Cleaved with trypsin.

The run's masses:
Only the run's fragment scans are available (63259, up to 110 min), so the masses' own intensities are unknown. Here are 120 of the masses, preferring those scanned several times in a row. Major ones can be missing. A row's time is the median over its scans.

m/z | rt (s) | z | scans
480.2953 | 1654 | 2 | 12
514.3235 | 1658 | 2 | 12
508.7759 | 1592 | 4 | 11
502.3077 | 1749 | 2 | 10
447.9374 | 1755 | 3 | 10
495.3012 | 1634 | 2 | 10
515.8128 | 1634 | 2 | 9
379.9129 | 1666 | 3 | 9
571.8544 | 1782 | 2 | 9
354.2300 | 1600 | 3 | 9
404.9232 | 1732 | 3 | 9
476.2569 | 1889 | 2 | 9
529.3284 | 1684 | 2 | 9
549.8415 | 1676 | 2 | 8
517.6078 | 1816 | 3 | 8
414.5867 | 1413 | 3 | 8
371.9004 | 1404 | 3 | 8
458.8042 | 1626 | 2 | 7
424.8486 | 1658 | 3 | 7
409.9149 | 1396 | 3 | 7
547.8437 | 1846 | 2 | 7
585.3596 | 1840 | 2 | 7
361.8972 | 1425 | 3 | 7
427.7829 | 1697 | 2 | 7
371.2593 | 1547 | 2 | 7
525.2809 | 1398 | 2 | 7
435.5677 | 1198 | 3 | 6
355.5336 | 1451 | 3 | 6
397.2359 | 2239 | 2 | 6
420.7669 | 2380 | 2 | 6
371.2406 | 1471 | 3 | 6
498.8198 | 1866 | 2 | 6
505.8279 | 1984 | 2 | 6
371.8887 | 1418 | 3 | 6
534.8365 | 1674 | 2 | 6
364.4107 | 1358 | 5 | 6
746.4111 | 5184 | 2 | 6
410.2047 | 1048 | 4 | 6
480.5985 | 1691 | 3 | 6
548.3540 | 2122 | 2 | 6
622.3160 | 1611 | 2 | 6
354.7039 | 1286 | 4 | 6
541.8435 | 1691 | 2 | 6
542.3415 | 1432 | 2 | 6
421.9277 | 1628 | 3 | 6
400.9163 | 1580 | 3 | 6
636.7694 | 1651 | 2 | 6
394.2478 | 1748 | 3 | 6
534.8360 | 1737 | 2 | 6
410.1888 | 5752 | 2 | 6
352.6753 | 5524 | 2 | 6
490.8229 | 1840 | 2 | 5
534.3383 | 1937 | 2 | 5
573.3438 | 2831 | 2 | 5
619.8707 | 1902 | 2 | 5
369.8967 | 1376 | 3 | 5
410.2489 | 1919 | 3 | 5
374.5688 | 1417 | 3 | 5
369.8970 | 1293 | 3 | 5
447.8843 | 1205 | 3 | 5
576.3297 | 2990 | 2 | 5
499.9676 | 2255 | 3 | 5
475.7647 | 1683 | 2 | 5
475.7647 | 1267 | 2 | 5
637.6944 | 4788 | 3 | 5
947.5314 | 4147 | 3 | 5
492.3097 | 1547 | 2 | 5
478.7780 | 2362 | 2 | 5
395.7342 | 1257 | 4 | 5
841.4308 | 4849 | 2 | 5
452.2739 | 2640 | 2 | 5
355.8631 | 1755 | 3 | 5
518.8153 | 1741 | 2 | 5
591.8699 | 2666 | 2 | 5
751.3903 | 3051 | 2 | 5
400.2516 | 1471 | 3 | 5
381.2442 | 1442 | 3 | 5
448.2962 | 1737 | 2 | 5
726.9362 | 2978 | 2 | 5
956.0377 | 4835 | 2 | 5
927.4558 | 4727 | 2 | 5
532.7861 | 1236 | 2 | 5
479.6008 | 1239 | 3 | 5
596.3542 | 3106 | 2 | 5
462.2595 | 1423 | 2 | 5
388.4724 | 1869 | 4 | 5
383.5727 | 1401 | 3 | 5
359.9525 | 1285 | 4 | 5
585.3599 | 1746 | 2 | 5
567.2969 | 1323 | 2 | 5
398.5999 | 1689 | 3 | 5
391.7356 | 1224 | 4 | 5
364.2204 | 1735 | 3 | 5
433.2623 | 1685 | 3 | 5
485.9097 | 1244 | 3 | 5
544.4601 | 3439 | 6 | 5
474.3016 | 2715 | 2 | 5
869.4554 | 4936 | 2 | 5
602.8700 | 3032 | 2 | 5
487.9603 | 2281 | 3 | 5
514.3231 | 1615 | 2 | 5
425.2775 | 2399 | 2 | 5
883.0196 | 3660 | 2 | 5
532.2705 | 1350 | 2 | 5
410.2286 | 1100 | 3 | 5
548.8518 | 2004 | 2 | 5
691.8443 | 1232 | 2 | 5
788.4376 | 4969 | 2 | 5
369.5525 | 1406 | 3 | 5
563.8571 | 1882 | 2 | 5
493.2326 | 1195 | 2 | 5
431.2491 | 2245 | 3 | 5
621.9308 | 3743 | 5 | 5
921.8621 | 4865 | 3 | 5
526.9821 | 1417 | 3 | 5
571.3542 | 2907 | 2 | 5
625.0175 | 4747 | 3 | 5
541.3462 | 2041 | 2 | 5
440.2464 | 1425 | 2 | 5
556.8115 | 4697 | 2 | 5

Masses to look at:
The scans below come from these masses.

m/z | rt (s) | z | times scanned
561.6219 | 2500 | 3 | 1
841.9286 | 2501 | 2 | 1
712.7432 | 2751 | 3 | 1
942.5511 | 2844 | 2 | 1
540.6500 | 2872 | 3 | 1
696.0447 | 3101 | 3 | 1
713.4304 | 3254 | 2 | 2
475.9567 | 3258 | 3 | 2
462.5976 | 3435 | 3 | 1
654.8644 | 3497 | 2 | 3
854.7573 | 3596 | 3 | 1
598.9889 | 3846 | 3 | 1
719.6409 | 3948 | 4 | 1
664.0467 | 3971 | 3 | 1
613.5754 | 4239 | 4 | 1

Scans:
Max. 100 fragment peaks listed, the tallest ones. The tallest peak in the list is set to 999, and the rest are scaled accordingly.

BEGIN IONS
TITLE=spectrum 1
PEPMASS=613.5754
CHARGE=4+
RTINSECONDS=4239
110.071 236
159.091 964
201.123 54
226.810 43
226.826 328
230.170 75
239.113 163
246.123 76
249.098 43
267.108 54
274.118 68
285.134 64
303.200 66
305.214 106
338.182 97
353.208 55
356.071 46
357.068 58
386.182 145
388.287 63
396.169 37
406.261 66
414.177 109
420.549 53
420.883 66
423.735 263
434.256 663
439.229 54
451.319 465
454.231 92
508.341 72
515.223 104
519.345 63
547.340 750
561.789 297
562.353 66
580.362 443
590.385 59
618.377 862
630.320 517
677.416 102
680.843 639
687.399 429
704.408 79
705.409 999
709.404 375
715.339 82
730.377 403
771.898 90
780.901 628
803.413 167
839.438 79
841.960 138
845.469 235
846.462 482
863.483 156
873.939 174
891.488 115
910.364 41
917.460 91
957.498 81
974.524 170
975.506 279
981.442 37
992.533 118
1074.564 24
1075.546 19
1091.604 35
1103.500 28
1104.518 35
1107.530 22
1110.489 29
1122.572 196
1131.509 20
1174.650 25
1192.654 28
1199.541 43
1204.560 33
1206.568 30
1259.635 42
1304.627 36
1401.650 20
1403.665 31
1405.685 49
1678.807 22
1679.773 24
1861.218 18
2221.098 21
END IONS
Peaks accounted for: 705.41 is b4 | 159.09 is Imm-W | 618.38 is b3 | 547.34 is b2 | 434.26 is b1 | 680.84 is y8++ | 780.90 is y10++ | 630.32 is y7++ | 846.46 is y4 | 451.32 is y1 | 580.36 is y2 | 687.40 is b4-H2O | 730.38 is y9++ | 709.40 is y3 | 561.79 is y6++ | 975.51 is y5 | 423.74 is y4++ | 110.07 is Imm-H | 1122.57 is y6 | 873.94 is y11++ | 974.52 is b6-H2O | 803.41 is b11++ | 239.11 is internal TH | 386.18 is internal THF | 992.53 is b6 | 891.49 is b5 | 414.18 is internal HFE | 305.21 is cleaved tag | 515.22 is internal THFE | 677.42 is a4 | 338.18 is internal VTH | 454.23 is y8+++ | 917.46 is y12++ | 771.90 is y10-H2O++ | 957.50 is y5-H2O | 246.12 is internal SW-CO | 274.12 is internal SW | 420.88 is y7+++ 13C | 562.35 is y2-H2O | 406.26 is a1 | 285.13 is internal HF | 519.35 is a2 | 590.39 is a3 | 201.12 is internal TV | 267.11 is internal EH | 439.23 is internal TVTH | 420.55 is y7+++ | 249.10 is internal EH-H2O | 1259.64 is y7 | 396.17 is internal HFE-H2O | 1091.60 is b7 | 1192.65 is b8 | 1174.65 is b8-H2O
Peptide candidates: {"[TMTpro]-ELASWTVTHFEHEEK[TMTpro]": "99%"}

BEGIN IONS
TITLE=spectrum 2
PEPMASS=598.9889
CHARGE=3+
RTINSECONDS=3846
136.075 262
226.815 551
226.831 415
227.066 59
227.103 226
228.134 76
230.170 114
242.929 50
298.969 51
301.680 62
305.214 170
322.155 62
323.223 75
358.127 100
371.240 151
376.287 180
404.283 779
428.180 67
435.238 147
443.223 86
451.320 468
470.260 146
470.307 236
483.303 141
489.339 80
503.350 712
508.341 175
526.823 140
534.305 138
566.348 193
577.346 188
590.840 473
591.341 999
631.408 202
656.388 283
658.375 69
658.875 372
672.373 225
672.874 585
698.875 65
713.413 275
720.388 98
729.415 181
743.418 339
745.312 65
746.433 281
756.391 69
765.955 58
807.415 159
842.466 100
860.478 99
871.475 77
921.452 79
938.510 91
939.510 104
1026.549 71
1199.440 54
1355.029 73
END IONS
Peaks accounted for: 404.28 is b1 | 503.35 is b2 | 743.42 is y6-CH4SO | 656.39 is y5-CH4SO | 746.43 is b4 | 470.31 is y4-CH4SO | 631.41 is b3 | 729.42 is b4-NH3 | 376.29 is a1 | 305.21 is cleaved tag | 807.42 is y6 | 371.24 is y3-CH4SO | 435.24 is y3 | 534.31 is y4 | 842.47 is b5-H2O | 860.48 is b5 | 720.39 is y5 | 871.48 is y7-CH4SO | 322.16 is y2
Peptide candidates: {"[TMTpro]-VVQDNQSWVLM[Oxidation]R": "99%"}

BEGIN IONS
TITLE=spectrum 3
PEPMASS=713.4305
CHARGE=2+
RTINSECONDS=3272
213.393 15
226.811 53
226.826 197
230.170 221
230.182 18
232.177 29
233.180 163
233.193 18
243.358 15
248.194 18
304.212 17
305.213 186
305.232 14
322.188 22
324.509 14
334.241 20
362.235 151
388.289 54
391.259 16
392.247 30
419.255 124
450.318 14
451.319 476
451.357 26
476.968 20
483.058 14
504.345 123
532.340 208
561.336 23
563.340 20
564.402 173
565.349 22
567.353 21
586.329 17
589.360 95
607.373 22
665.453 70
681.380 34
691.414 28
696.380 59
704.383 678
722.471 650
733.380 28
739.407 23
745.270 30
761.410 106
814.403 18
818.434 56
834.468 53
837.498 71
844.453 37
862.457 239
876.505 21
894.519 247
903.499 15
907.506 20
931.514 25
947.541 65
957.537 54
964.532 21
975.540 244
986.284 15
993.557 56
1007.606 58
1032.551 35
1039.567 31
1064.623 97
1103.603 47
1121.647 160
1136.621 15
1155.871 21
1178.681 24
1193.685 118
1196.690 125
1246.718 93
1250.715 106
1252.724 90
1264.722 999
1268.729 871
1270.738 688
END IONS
Peaks accounted for: 704.38 is b5 | 722.47 is y4 | 451.32 is y1 | 894.52 is y6 | 975.54 is b8 | 862.46 is b7 | 532.34 is b3 | 305.21 is cleaved tag | 564.40 is y2 | 362.24 is b1 | 419.26 is b2 | 504.35 is a3 | 761.41 is b6 | 1064.62 is y8 | 589.36 is b4 | 837.50 is y5 | 665.45 is y3 | 947.54 is a8 | 1007.61 is y7 | 957.54 is b8-H2O | 844.45 is b7-H2O | 876.51 is y6-H2O | 334.24 is a1 | 391.26 is a2
Peptide candidates: {"[TMTpro]-GGLGDGTLK[TMTpro]": "99%"}

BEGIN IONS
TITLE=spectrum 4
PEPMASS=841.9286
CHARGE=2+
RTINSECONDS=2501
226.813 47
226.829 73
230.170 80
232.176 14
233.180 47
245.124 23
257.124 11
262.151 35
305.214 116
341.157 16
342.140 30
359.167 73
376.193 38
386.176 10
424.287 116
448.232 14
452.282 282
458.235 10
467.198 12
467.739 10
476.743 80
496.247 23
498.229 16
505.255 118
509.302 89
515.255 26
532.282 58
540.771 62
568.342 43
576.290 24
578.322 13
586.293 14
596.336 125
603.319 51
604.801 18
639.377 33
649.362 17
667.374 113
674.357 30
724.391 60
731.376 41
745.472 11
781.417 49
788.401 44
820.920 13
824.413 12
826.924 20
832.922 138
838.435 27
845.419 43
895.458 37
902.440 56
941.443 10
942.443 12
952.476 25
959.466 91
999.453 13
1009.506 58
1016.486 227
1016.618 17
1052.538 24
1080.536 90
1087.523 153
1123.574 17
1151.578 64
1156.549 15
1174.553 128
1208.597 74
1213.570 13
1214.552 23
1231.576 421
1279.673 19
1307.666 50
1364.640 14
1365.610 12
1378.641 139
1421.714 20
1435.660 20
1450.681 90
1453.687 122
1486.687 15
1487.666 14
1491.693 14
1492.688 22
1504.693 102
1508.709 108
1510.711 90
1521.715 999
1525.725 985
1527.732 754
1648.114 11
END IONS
Peaks accounted for: 1231.58 is y16 | 452.28 is b1 | 1016.49 is y13 | 1087.52 is y14 | 832.92 is precursor-H2O++ | 1174.55 is y15 | 596.34 is b3 | 424.29 is a1 | 305.21 is cleaved tag | 667.37 is b4 | 959.47 is y12 | 1080.54 is b11 | 509.30 is b2 | 1208.60 is b13 | 359.17 is y3-NH3 | 1151.58 is b12 | 724.39 is b5 | 532.28 is y5 | 1009.51 is b10 | 902.44 is y11 | 603.32 is y6 | 1307.67 is b14 | 781.42 is b6 | 788.40 is y9 | 568.34 is a3 | 845.42 is y10 | 731.38 is y8 | 376.19 is y3 | 895.46 is b8 | 262.15 is y2 | 639.38 is a4 | 674.36 is y7 | 838.44 is b7 | 515.26 is y5-NH3 | 952.48 is b9 | 1052.54 is a11 | 1214.55 is y16-NH3 | 245.12 is y2-NH3 | 1421.71 is b15 | 1279.67 is a14 | 1123.57 is a12 | 649.36 is b4-H2O | 1156.55 is y15-H2O | 586.29 is y6-NH3 | 578.32 is b3-H2O | 1213.57 is y16-H2O | 999.45 is y13-NH3 | 942.44 is y12-NH3 | 257.12 is internal GGAA | 458.24 is y4-NH3
Peptide candidates: {"[TMTpro]-FGSAGGGGGGAAGVNSR": "99%"}

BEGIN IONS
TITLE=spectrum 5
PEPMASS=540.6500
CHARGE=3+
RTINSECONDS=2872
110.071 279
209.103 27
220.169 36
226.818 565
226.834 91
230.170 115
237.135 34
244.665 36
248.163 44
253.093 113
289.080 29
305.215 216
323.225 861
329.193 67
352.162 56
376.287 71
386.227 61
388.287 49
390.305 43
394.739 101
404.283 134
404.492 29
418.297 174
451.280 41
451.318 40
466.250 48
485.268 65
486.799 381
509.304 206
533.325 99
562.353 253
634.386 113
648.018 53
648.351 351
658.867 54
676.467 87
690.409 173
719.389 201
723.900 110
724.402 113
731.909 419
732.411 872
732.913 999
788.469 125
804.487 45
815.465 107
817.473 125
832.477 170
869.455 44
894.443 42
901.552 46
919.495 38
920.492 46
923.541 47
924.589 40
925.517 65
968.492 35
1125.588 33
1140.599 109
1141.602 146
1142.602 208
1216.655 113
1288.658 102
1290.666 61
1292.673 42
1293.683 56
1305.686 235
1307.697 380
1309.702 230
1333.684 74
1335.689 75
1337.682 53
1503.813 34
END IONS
Peaks accounted for: 486.80 is y6++ | 648.35 is b4 | 110.07 is Imm-H | 562.35 is y2-H2O | 305.22 is cleaved tag | 832.48 is b6 | 788.47 is y4 | 815.47 is b6-NH3 | 394.74 is y4++ | 485.27 is b7++ | 386.23 is y4-NH3++ | 804.49 is a6 | 451.32 is y1
Peptide candidates: {"[TMTpro]-NSAAIAHAEK[TMTpro]": "70%"}

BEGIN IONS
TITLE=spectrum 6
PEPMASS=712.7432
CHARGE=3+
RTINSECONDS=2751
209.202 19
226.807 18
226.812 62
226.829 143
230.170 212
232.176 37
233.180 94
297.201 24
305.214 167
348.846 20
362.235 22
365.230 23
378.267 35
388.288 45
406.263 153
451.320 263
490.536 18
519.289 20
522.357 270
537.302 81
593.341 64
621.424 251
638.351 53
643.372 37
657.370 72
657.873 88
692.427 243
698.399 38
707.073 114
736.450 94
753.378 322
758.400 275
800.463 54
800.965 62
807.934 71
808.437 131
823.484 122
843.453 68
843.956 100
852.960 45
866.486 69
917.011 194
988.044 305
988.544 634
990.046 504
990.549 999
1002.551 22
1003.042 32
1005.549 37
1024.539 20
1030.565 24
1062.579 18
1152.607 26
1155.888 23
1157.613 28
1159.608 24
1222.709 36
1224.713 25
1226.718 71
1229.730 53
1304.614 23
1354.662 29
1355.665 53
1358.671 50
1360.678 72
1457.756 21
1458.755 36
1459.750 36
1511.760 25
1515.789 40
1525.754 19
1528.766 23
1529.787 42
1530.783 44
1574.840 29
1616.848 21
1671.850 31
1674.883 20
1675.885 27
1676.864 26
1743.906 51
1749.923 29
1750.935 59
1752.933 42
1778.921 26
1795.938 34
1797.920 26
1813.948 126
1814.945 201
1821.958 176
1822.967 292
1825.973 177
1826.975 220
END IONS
Peaks accounted for: 753.38 is b4 | 758.40 is b8++ | 522.36 is y2 | 451.32 is y1 | 621.42 is y3 | 692.43 is y7++ | 305.21 is cleaved tag | 406.26 is b1 | 808.44 is b9++ 13C | 823.48 is y5 | 707.07 is precursor-NH3+++ | 843.96 is b10++ 13C | 736.45 is y4 | 657.87 is b6++ 13C | 537.30 is b2 | 657.37 is b6++ | 807.93 is b9++ | 843.45 is b10++ | 593.34 is b5++ | 800.97 is y9++ 13C | 800.46 is y9++ | 638.35 is b3 | 1515.79 is b8 | 378.27 is a1 | 519.29 is b2-H2O
Peptide candidates: {"[TMTpro]-TMTDK[TMTpro]QSDVAK[TMTpro]": "99%"}

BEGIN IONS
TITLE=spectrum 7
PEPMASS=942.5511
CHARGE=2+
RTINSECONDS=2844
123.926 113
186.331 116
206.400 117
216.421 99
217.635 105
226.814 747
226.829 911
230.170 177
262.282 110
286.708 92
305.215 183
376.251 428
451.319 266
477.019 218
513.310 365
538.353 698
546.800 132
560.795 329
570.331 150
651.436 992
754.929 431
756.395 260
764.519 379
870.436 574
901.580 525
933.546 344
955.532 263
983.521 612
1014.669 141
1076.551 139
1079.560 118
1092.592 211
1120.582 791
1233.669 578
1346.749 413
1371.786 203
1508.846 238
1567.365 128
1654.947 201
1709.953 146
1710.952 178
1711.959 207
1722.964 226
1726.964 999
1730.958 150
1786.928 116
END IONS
Peaks accounted for: 651.44 is y3 | 1120.58 is b8 | 538.35 is y2 | 983.52 is b7 | 1233.67 is b9 | 870.44 is b6 | 901.58 is y5 | 754.93 is y11++ | 376.25 is b1 | 1346.75 is b10 | 764.52 is y4 | 513.31 is b2 | 933.55 is precursor-H2O++ | 560.80 is b8++ | 451.32 is y1 | 955.53 is a7 | 756.40 is b5 | 1508.85 is y11 | 1092.59 is a8 | 1371.79 is y10 | 305.22 is cleaved tag | 570.33 is b3 | 1014.67 is y6
Peptide candidates: {"[TMTpro]-AHGGENIHIISK[TMTpro]": "99%"}

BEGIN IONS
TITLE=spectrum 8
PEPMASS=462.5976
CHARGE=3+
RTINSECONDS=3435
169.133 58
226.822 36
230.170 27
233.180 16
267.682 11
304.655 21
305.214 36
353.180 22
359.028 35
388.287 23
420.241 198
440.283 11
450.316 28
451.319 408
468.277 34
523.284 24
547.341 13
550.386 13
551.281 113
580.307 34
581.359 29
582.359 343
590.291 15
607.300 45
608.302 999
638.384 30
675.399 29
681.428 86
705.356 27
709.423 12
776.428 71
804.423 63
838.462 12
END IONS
Peaks accounted for: 608.30 is b3 | 451.32 is y1 | 582.36 is y2 | 420.24 is b1 | 551.28 is b2 | 681.43 is y3 | 776.43 is a5 | 804.42 is b5 | 305.21 is cleaved tag | 580.31 is a3 | 705.36 is b4 | 523.28 is a2 | 590.29 is b3-H2O
Peptide candidates: {"[TMTpro]-DMGPVMK[TMTpro]": "99%"}

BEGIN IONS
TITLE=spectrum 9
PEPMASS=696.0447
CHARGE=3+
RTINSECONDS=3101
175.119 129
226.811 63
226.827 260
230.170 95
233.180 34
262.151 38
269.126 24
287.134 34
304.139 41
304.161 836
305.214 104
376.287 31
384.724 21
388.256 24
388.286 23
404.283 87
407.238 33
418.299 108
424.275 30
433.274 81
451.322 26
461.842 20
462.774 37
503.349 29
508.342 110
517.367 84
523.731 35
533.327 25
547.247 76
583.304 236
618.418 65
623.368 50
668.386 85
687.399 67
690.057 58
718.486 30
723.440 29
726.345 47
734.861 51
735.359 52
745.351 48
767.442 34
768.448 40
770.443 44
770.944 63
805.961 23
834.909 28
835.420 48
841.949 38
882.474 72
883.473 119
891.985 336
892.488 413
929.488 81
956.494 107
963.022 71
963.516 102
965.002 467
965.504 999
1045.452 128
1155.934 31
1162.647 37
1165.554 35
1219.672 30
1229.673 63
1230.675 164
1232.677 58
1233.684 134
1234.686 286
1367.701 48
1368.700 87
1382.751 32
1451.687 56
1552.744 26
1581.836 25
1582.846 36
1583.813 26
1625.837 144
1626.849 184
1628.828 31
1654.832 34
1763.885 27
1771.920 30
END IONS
Peaks accounted for: 304.16 is y2 | 892.49 is b15++ 13C | 891.99 is b15++ | 175.12 is y1 | 1045.45 is y10 | 883.47 is b15-NH3++ | 418.30 is b1 | 305.21 is cleaved tag | 517.37 is b2 | 547.25 is y5 | 618.42 is b3 | 770.94 is b12++ 13C | 1451.69 is y14-NH3 | 735.36 is y14++ 13C | 734.86 is y14++ | 726.35 is y14-NH3++ | 770.44 is b12++ | 287.13 is y2-NH3 | 834.91 is y16++ | 1552.74 is y15-NH3 | 805.96 is b13++
Peptide candidates: {"[TMTpro]-LVTPGIRPQGSEAGDQ[Deamidated]R": "99%"}

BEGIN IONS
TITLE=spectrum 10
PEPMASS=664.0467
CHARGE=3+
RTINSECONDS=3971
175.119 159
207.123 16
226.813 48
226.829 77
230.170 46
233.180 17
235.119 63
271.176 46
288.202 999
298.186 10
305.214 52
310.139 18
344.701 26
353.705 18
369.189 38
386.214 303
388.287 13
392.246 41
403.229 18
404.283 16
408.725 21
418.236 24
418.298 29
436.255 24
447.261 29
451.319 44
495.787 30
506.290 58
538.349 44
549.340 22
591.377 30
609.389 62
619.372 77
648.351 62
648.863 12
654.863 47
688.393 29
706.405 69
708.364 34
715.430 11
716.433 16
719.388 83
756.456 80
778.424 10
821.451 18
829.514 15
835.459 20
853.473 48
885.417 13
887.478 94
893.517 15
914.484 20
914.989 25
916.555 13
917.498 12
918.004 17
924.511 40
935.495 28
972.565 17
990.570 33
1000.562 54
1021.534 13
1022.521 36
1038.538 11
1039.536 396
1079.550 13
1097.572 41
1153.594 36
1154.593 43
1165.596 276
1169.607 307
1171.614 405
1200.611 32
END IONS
Peaks accounted for: 887.48 is b6 | 719.39 is b4 | 756.46 is y4 | 609.39 is y3 | 648.35 is b3 | 1000.56 is b7 | 305.21 is cleaved tag | 451.32 is y1 | 538.35 is y2 | 990.57 is y6 | 495.79 is y6++ | 591.38 is y3-H2O | 447.26 is y5++ | 972.57 is y6-H2O | 404.28 is b1 | 893.52 is y5
Peptide candidates: {"[TMTpro]-VEDAPAIPHFASK[TMTpro]": "90%"}
Likely interfering peptide: [TMTpro]-SNLSFADLR [z=2] - 175.12 is y1 | 288.20 is y2 | 403.23 is y3 | 506.29 is b2 | 619.37 is b3 | 706.41 is b4 | 708.36 is y6 | 821.45 is y7 | 853.47 is b5 | 924.51 is b6 | 935.50 is y8 | 1039.54 is b7

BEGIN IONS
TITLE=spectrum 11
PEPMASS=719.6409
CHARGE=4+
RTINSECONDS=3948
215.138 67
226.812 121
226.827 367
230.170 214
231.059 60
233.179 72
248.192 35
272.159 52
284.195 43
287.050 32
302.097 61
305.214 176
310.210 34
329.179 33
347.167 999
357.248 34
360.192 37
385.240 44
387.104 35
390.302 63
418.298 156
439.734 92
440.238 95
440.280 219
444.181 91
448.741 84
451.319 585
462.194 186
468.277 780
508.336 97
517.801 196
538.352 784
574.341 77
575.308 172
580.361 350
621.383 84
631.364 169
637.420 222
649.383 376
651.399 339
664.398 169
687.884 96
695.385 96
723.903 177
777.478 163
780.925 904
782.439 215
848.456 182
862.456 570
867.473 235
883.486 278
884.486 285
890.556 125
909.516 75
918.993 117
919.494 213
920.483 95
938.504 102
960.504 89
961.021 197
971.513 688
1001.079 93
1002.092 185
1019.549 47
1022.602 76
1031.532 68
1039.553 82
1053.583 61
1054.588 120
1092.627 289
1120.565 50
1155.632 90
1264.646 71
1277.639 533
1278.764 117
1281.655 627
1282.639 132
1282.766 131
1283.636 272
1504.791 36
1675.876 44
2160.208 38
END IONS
Peaks accounted for: 780.93 is b11++ | 538.35 is y2 | 451.32 is y1 | 862.46 is b12++ | 867.47 is y5 | 637.42 is y3 | 919.49 is b13++ 13C | 517.80 is b6++ | 723.90 is b10++ | 305.21 is cleaved tag | 631.36 is b8++ | 918.99 is b13++ | 938.50 is y6 | 1039.55 is y7 | 574.34 is b7++ | 302.10 is internal AN[Deamidated]D | 310.21 is y3-H2O++
Peptide candidates: {"[TMTpro]-VVYRPDINQGNYLTAN[Deamidated]DVSK[TMTpro]": "98%"}

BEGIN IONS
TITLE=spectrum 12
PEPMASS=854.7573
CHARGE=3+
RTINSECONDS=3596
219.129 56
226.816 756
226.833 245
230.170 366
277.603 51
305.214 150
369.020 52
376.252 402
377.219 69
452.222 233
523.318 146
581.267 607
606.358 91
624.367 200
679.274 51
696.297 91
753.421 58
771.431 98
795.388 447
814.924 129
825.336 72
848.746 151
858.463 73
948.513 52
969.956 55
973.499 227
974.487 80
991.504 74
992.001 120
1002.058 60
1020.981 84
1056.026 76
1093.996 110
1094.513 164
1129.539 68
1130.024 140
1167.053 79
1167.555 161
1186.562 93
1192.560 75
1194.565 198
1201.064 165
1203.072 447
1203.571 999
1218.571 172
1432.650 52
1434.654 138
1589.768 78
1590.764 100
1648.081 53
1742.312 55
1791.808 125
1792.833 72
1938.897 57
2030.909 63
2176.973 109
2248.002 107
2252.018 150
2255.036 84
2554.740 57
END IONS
Peaks accounted for: 581.27 is y4 | 795.39 is y11++ | 376.25 is b1 | 452.22 is y3 | 973.50 is b6 | 624.37 is b3 | 1194.57 is b16++ | 848.75 is precursor-H2O+++ | 305.21 is cleaved tag | 523.32 is b2 | 1791.81 is y13 | 992.00 is b13++ 13C | 1094.00 is y16++ | 1590.76 is y11 13C | 771.43 is b4 | 696.30 is y5 | 606.36 is b3-H2O | 1589.77 is y11 | 1056.03 is b14++ | 991.50 is b13++ | 858.46 is b5 | 825.34 is y6 | 1129.54 is b8-H2O | 753.42 is b4-H2O | 1938.90 is y14 | 969.96 is y14++ | 679.27 is y5-NH3
Peptide candidates: {"[TMTpro]-AFTFSDSSASK[TMTpro]EDENYR": "99%"}

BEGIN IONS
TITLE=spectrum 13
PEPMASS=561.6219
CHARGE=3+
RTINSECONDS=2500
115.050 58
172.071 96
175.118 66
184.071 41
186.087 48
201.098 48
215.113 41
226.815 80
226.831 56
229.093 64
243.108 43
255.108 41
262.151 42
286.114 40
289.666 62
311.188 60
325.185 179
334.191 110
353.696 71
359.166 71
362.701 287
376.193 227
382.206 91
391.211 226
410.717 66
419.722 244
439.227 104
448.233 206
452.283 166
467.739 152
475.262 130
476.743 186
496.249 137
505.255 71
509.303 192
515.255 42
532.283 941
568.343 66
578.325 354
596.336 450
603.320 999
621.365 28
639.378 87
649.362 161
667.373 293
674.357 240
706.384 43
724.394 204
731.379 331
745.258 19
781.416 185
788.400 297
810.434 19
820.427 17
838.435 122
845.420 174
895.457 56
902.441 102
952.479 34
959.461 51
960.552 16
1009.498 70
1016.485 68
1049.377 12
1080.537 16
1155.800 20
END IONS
The same neutral mass as scan 4, in a different charge state and at about the same time. Shared peaks include scan 4's y6, y7, y8, y9, y10, y11, y12 and y13.
Peaks accounted for: 603.32 is y6 | 532.28 is y5 | 596.34 is b3 | 578.33 is b3-H2O | 731.38 is y8 | 788.40 is y9 | 667.37 is b4 | 674.36 is y7 | 376.19 is y3 | 724.39 is b5 | 509.30 is b2 | 781.42 is b6 | 845.42 is y10 | 452.28 is b1 | 649.36 is b4-H2O | 475.26 is y4 | 838.44 is b7 | 902.44 is y11 | 172.07 is internal GGG | 639.38 is a4 | 359.17 is y3-NH3 | 1009.50 is b10 | 1016.49 is y13 | 568.34 is a3 | 175.12 is y1 | 229.09 is internal GGGG | 115.05 is internal GG | 895.46 is b8 | 959.46 is y12 | 186.09 is internal AGG | 243.11 is internal AGGG | 706.38 is b5-H2O | 515.26 is y5-NH3 | 262.15 is y2 | 952.48 is b9 | 820.43 is b7-H2O | 1080.54 is b11
Peptide candidates: {"[TMTpro]-FGSAGGGGGGAAGVNSR": "99%"}

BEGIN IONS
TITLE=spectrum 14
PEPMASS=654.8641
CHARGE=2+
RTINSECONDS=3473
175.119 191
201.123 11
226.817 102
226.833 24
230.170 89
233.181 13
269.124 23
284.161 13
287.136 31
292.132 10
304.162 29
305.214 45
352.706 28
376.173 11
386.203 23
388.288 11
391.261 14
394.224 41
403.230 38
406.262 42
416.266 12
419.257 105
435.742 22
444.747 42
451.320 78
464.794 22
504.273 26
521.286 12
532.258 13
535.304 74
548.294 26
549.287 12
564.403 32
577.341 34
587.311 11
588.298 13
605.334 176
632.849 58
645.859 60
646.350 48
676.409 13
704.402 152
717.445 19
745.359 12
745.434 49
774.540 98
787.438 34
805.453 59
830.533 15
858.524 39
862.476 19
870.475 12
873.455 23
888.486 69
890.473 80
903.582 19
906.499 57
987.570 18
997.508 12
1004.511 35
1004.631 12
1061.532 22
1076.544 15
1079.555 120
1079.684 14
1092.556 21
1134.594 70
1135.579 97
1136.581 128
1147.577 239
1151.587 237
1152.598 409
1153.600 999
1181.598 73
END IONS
Peaks accounted for: 175.12 is y1 | 605.33 is b2 | 704.40 is b3 | 419.26 is b1 | 890.47 is y7 | 1134.59 is b7 | 888.49 is b5-H2O | 645.86 is precursor-H2O++ | 805.45 is b4 | 906.50 is b5 | 646.35 is precursor-NH3++ | 305.21 is cleaved tag | 403.23 is y3 | 577.34 is a2 | 787.44 is b4-H2O | 287.14 is y2-NH3 | 304.16 is y2 | 504.27 is y4 | 386.20 is y3-NH3 | 873.46 is y7-NH3 | 987.57 is b6-H2O | 391.26 is a1 | 588.30 is y5-NH3 | 676.41 is a3 | 587.31 is y5-H2O
Peptide candidates: {"[TMTpro]-NWVTTVER": "99%"}

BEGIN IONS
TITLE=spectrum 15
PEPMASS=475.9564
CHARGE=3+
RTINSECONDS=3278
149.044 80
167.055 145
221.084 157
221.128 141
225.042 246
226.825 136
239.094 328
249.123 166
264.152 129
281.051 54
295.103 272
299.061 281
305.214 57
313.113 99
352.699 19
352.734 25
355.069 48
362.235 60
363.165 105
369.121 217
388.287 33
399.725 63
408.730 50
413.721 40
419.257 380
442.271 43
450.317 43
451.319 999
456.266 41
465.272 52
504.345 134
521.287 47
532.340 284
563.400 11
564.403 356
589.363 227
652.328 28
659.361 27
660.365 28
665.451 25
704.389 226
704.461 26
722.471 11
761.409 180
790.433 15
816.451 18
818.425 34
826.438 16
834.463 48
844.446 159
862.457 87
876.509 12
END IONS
The same neutral mass as scan 3, at another charge and at about the same time. Recurring here: scan 3's b4, b5, b6, b7, y1, y2, y3 and y4.
Peaks accounted for: 451.32 is y1 | 419.26 is b2 | 564.40 is y2 | 532.34 is b3 | 589.36 is b4 | 704.39 is b5 | 761.41 is b6 | 844.45 is b7-H2O | 504.35 is a3 | 862.46 is b7 | 362.24 is b1 | 305.21 is cleaved tag | 834.46 is a7 | 704.46 is y4-H2O | 352.73 is y4-H2O++ | 665.45 is y3 | 876.51 is y6-H2O | 722.47 is y4
Peptide candidates: {"[TMTpro]-GGLGDGTLK[TMTpro]": "99%"}

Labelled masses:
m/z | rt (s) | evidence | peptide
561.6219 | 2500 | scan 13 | [TMTpro]-FGSAGGGGGGAAGVNSR
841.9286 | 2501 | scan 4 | [TMTpro]-FGSAGGGGGGAAGVNSR
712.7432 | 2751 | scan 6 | [TMTpro]-TMTDK[TMTpro]QSDVAK[TMTpro]
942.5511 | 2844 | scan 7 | [TMTpro]-AHGGENIHIISK[TMTpro]
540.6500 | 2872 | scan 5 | [TMTpro]-NSAAIAHAEK[TMTpro] (uncertain)
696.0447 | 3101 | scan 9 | [TMTpro]-LVTPGIRPQGSEAGDQ[Deamidated]R
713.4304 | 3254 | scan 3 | [TMTpro]-GGLGDGTLK[TMTpro]
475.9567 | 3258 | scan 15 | [TMTpro]-GGLGDGTLK[TMTpro]
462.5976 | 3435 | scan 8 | [TMTpro]-DMGPVMK[TMTpro]
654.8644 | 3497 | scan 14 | [TMTpro]-NWVTTVER
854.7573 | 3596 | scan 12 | [TMTpro]-AFTFSDSSASK[TMTpro]EDENYR
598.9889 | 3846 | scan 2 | [TMTpro]-VVQDNQSWVLM[Oxidation]R
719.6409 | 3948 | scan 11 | [TMTpro]-VVYRPDINQGNYLTAN[Deamidated]DVSK[TMTpro]
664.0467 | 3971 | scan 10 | [TMTpro]-VEDAPAIPHFASK[TMTpro]
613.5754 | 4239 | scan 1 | [TMTpro]-ELASWTVTHFEHEEK[TMTpro]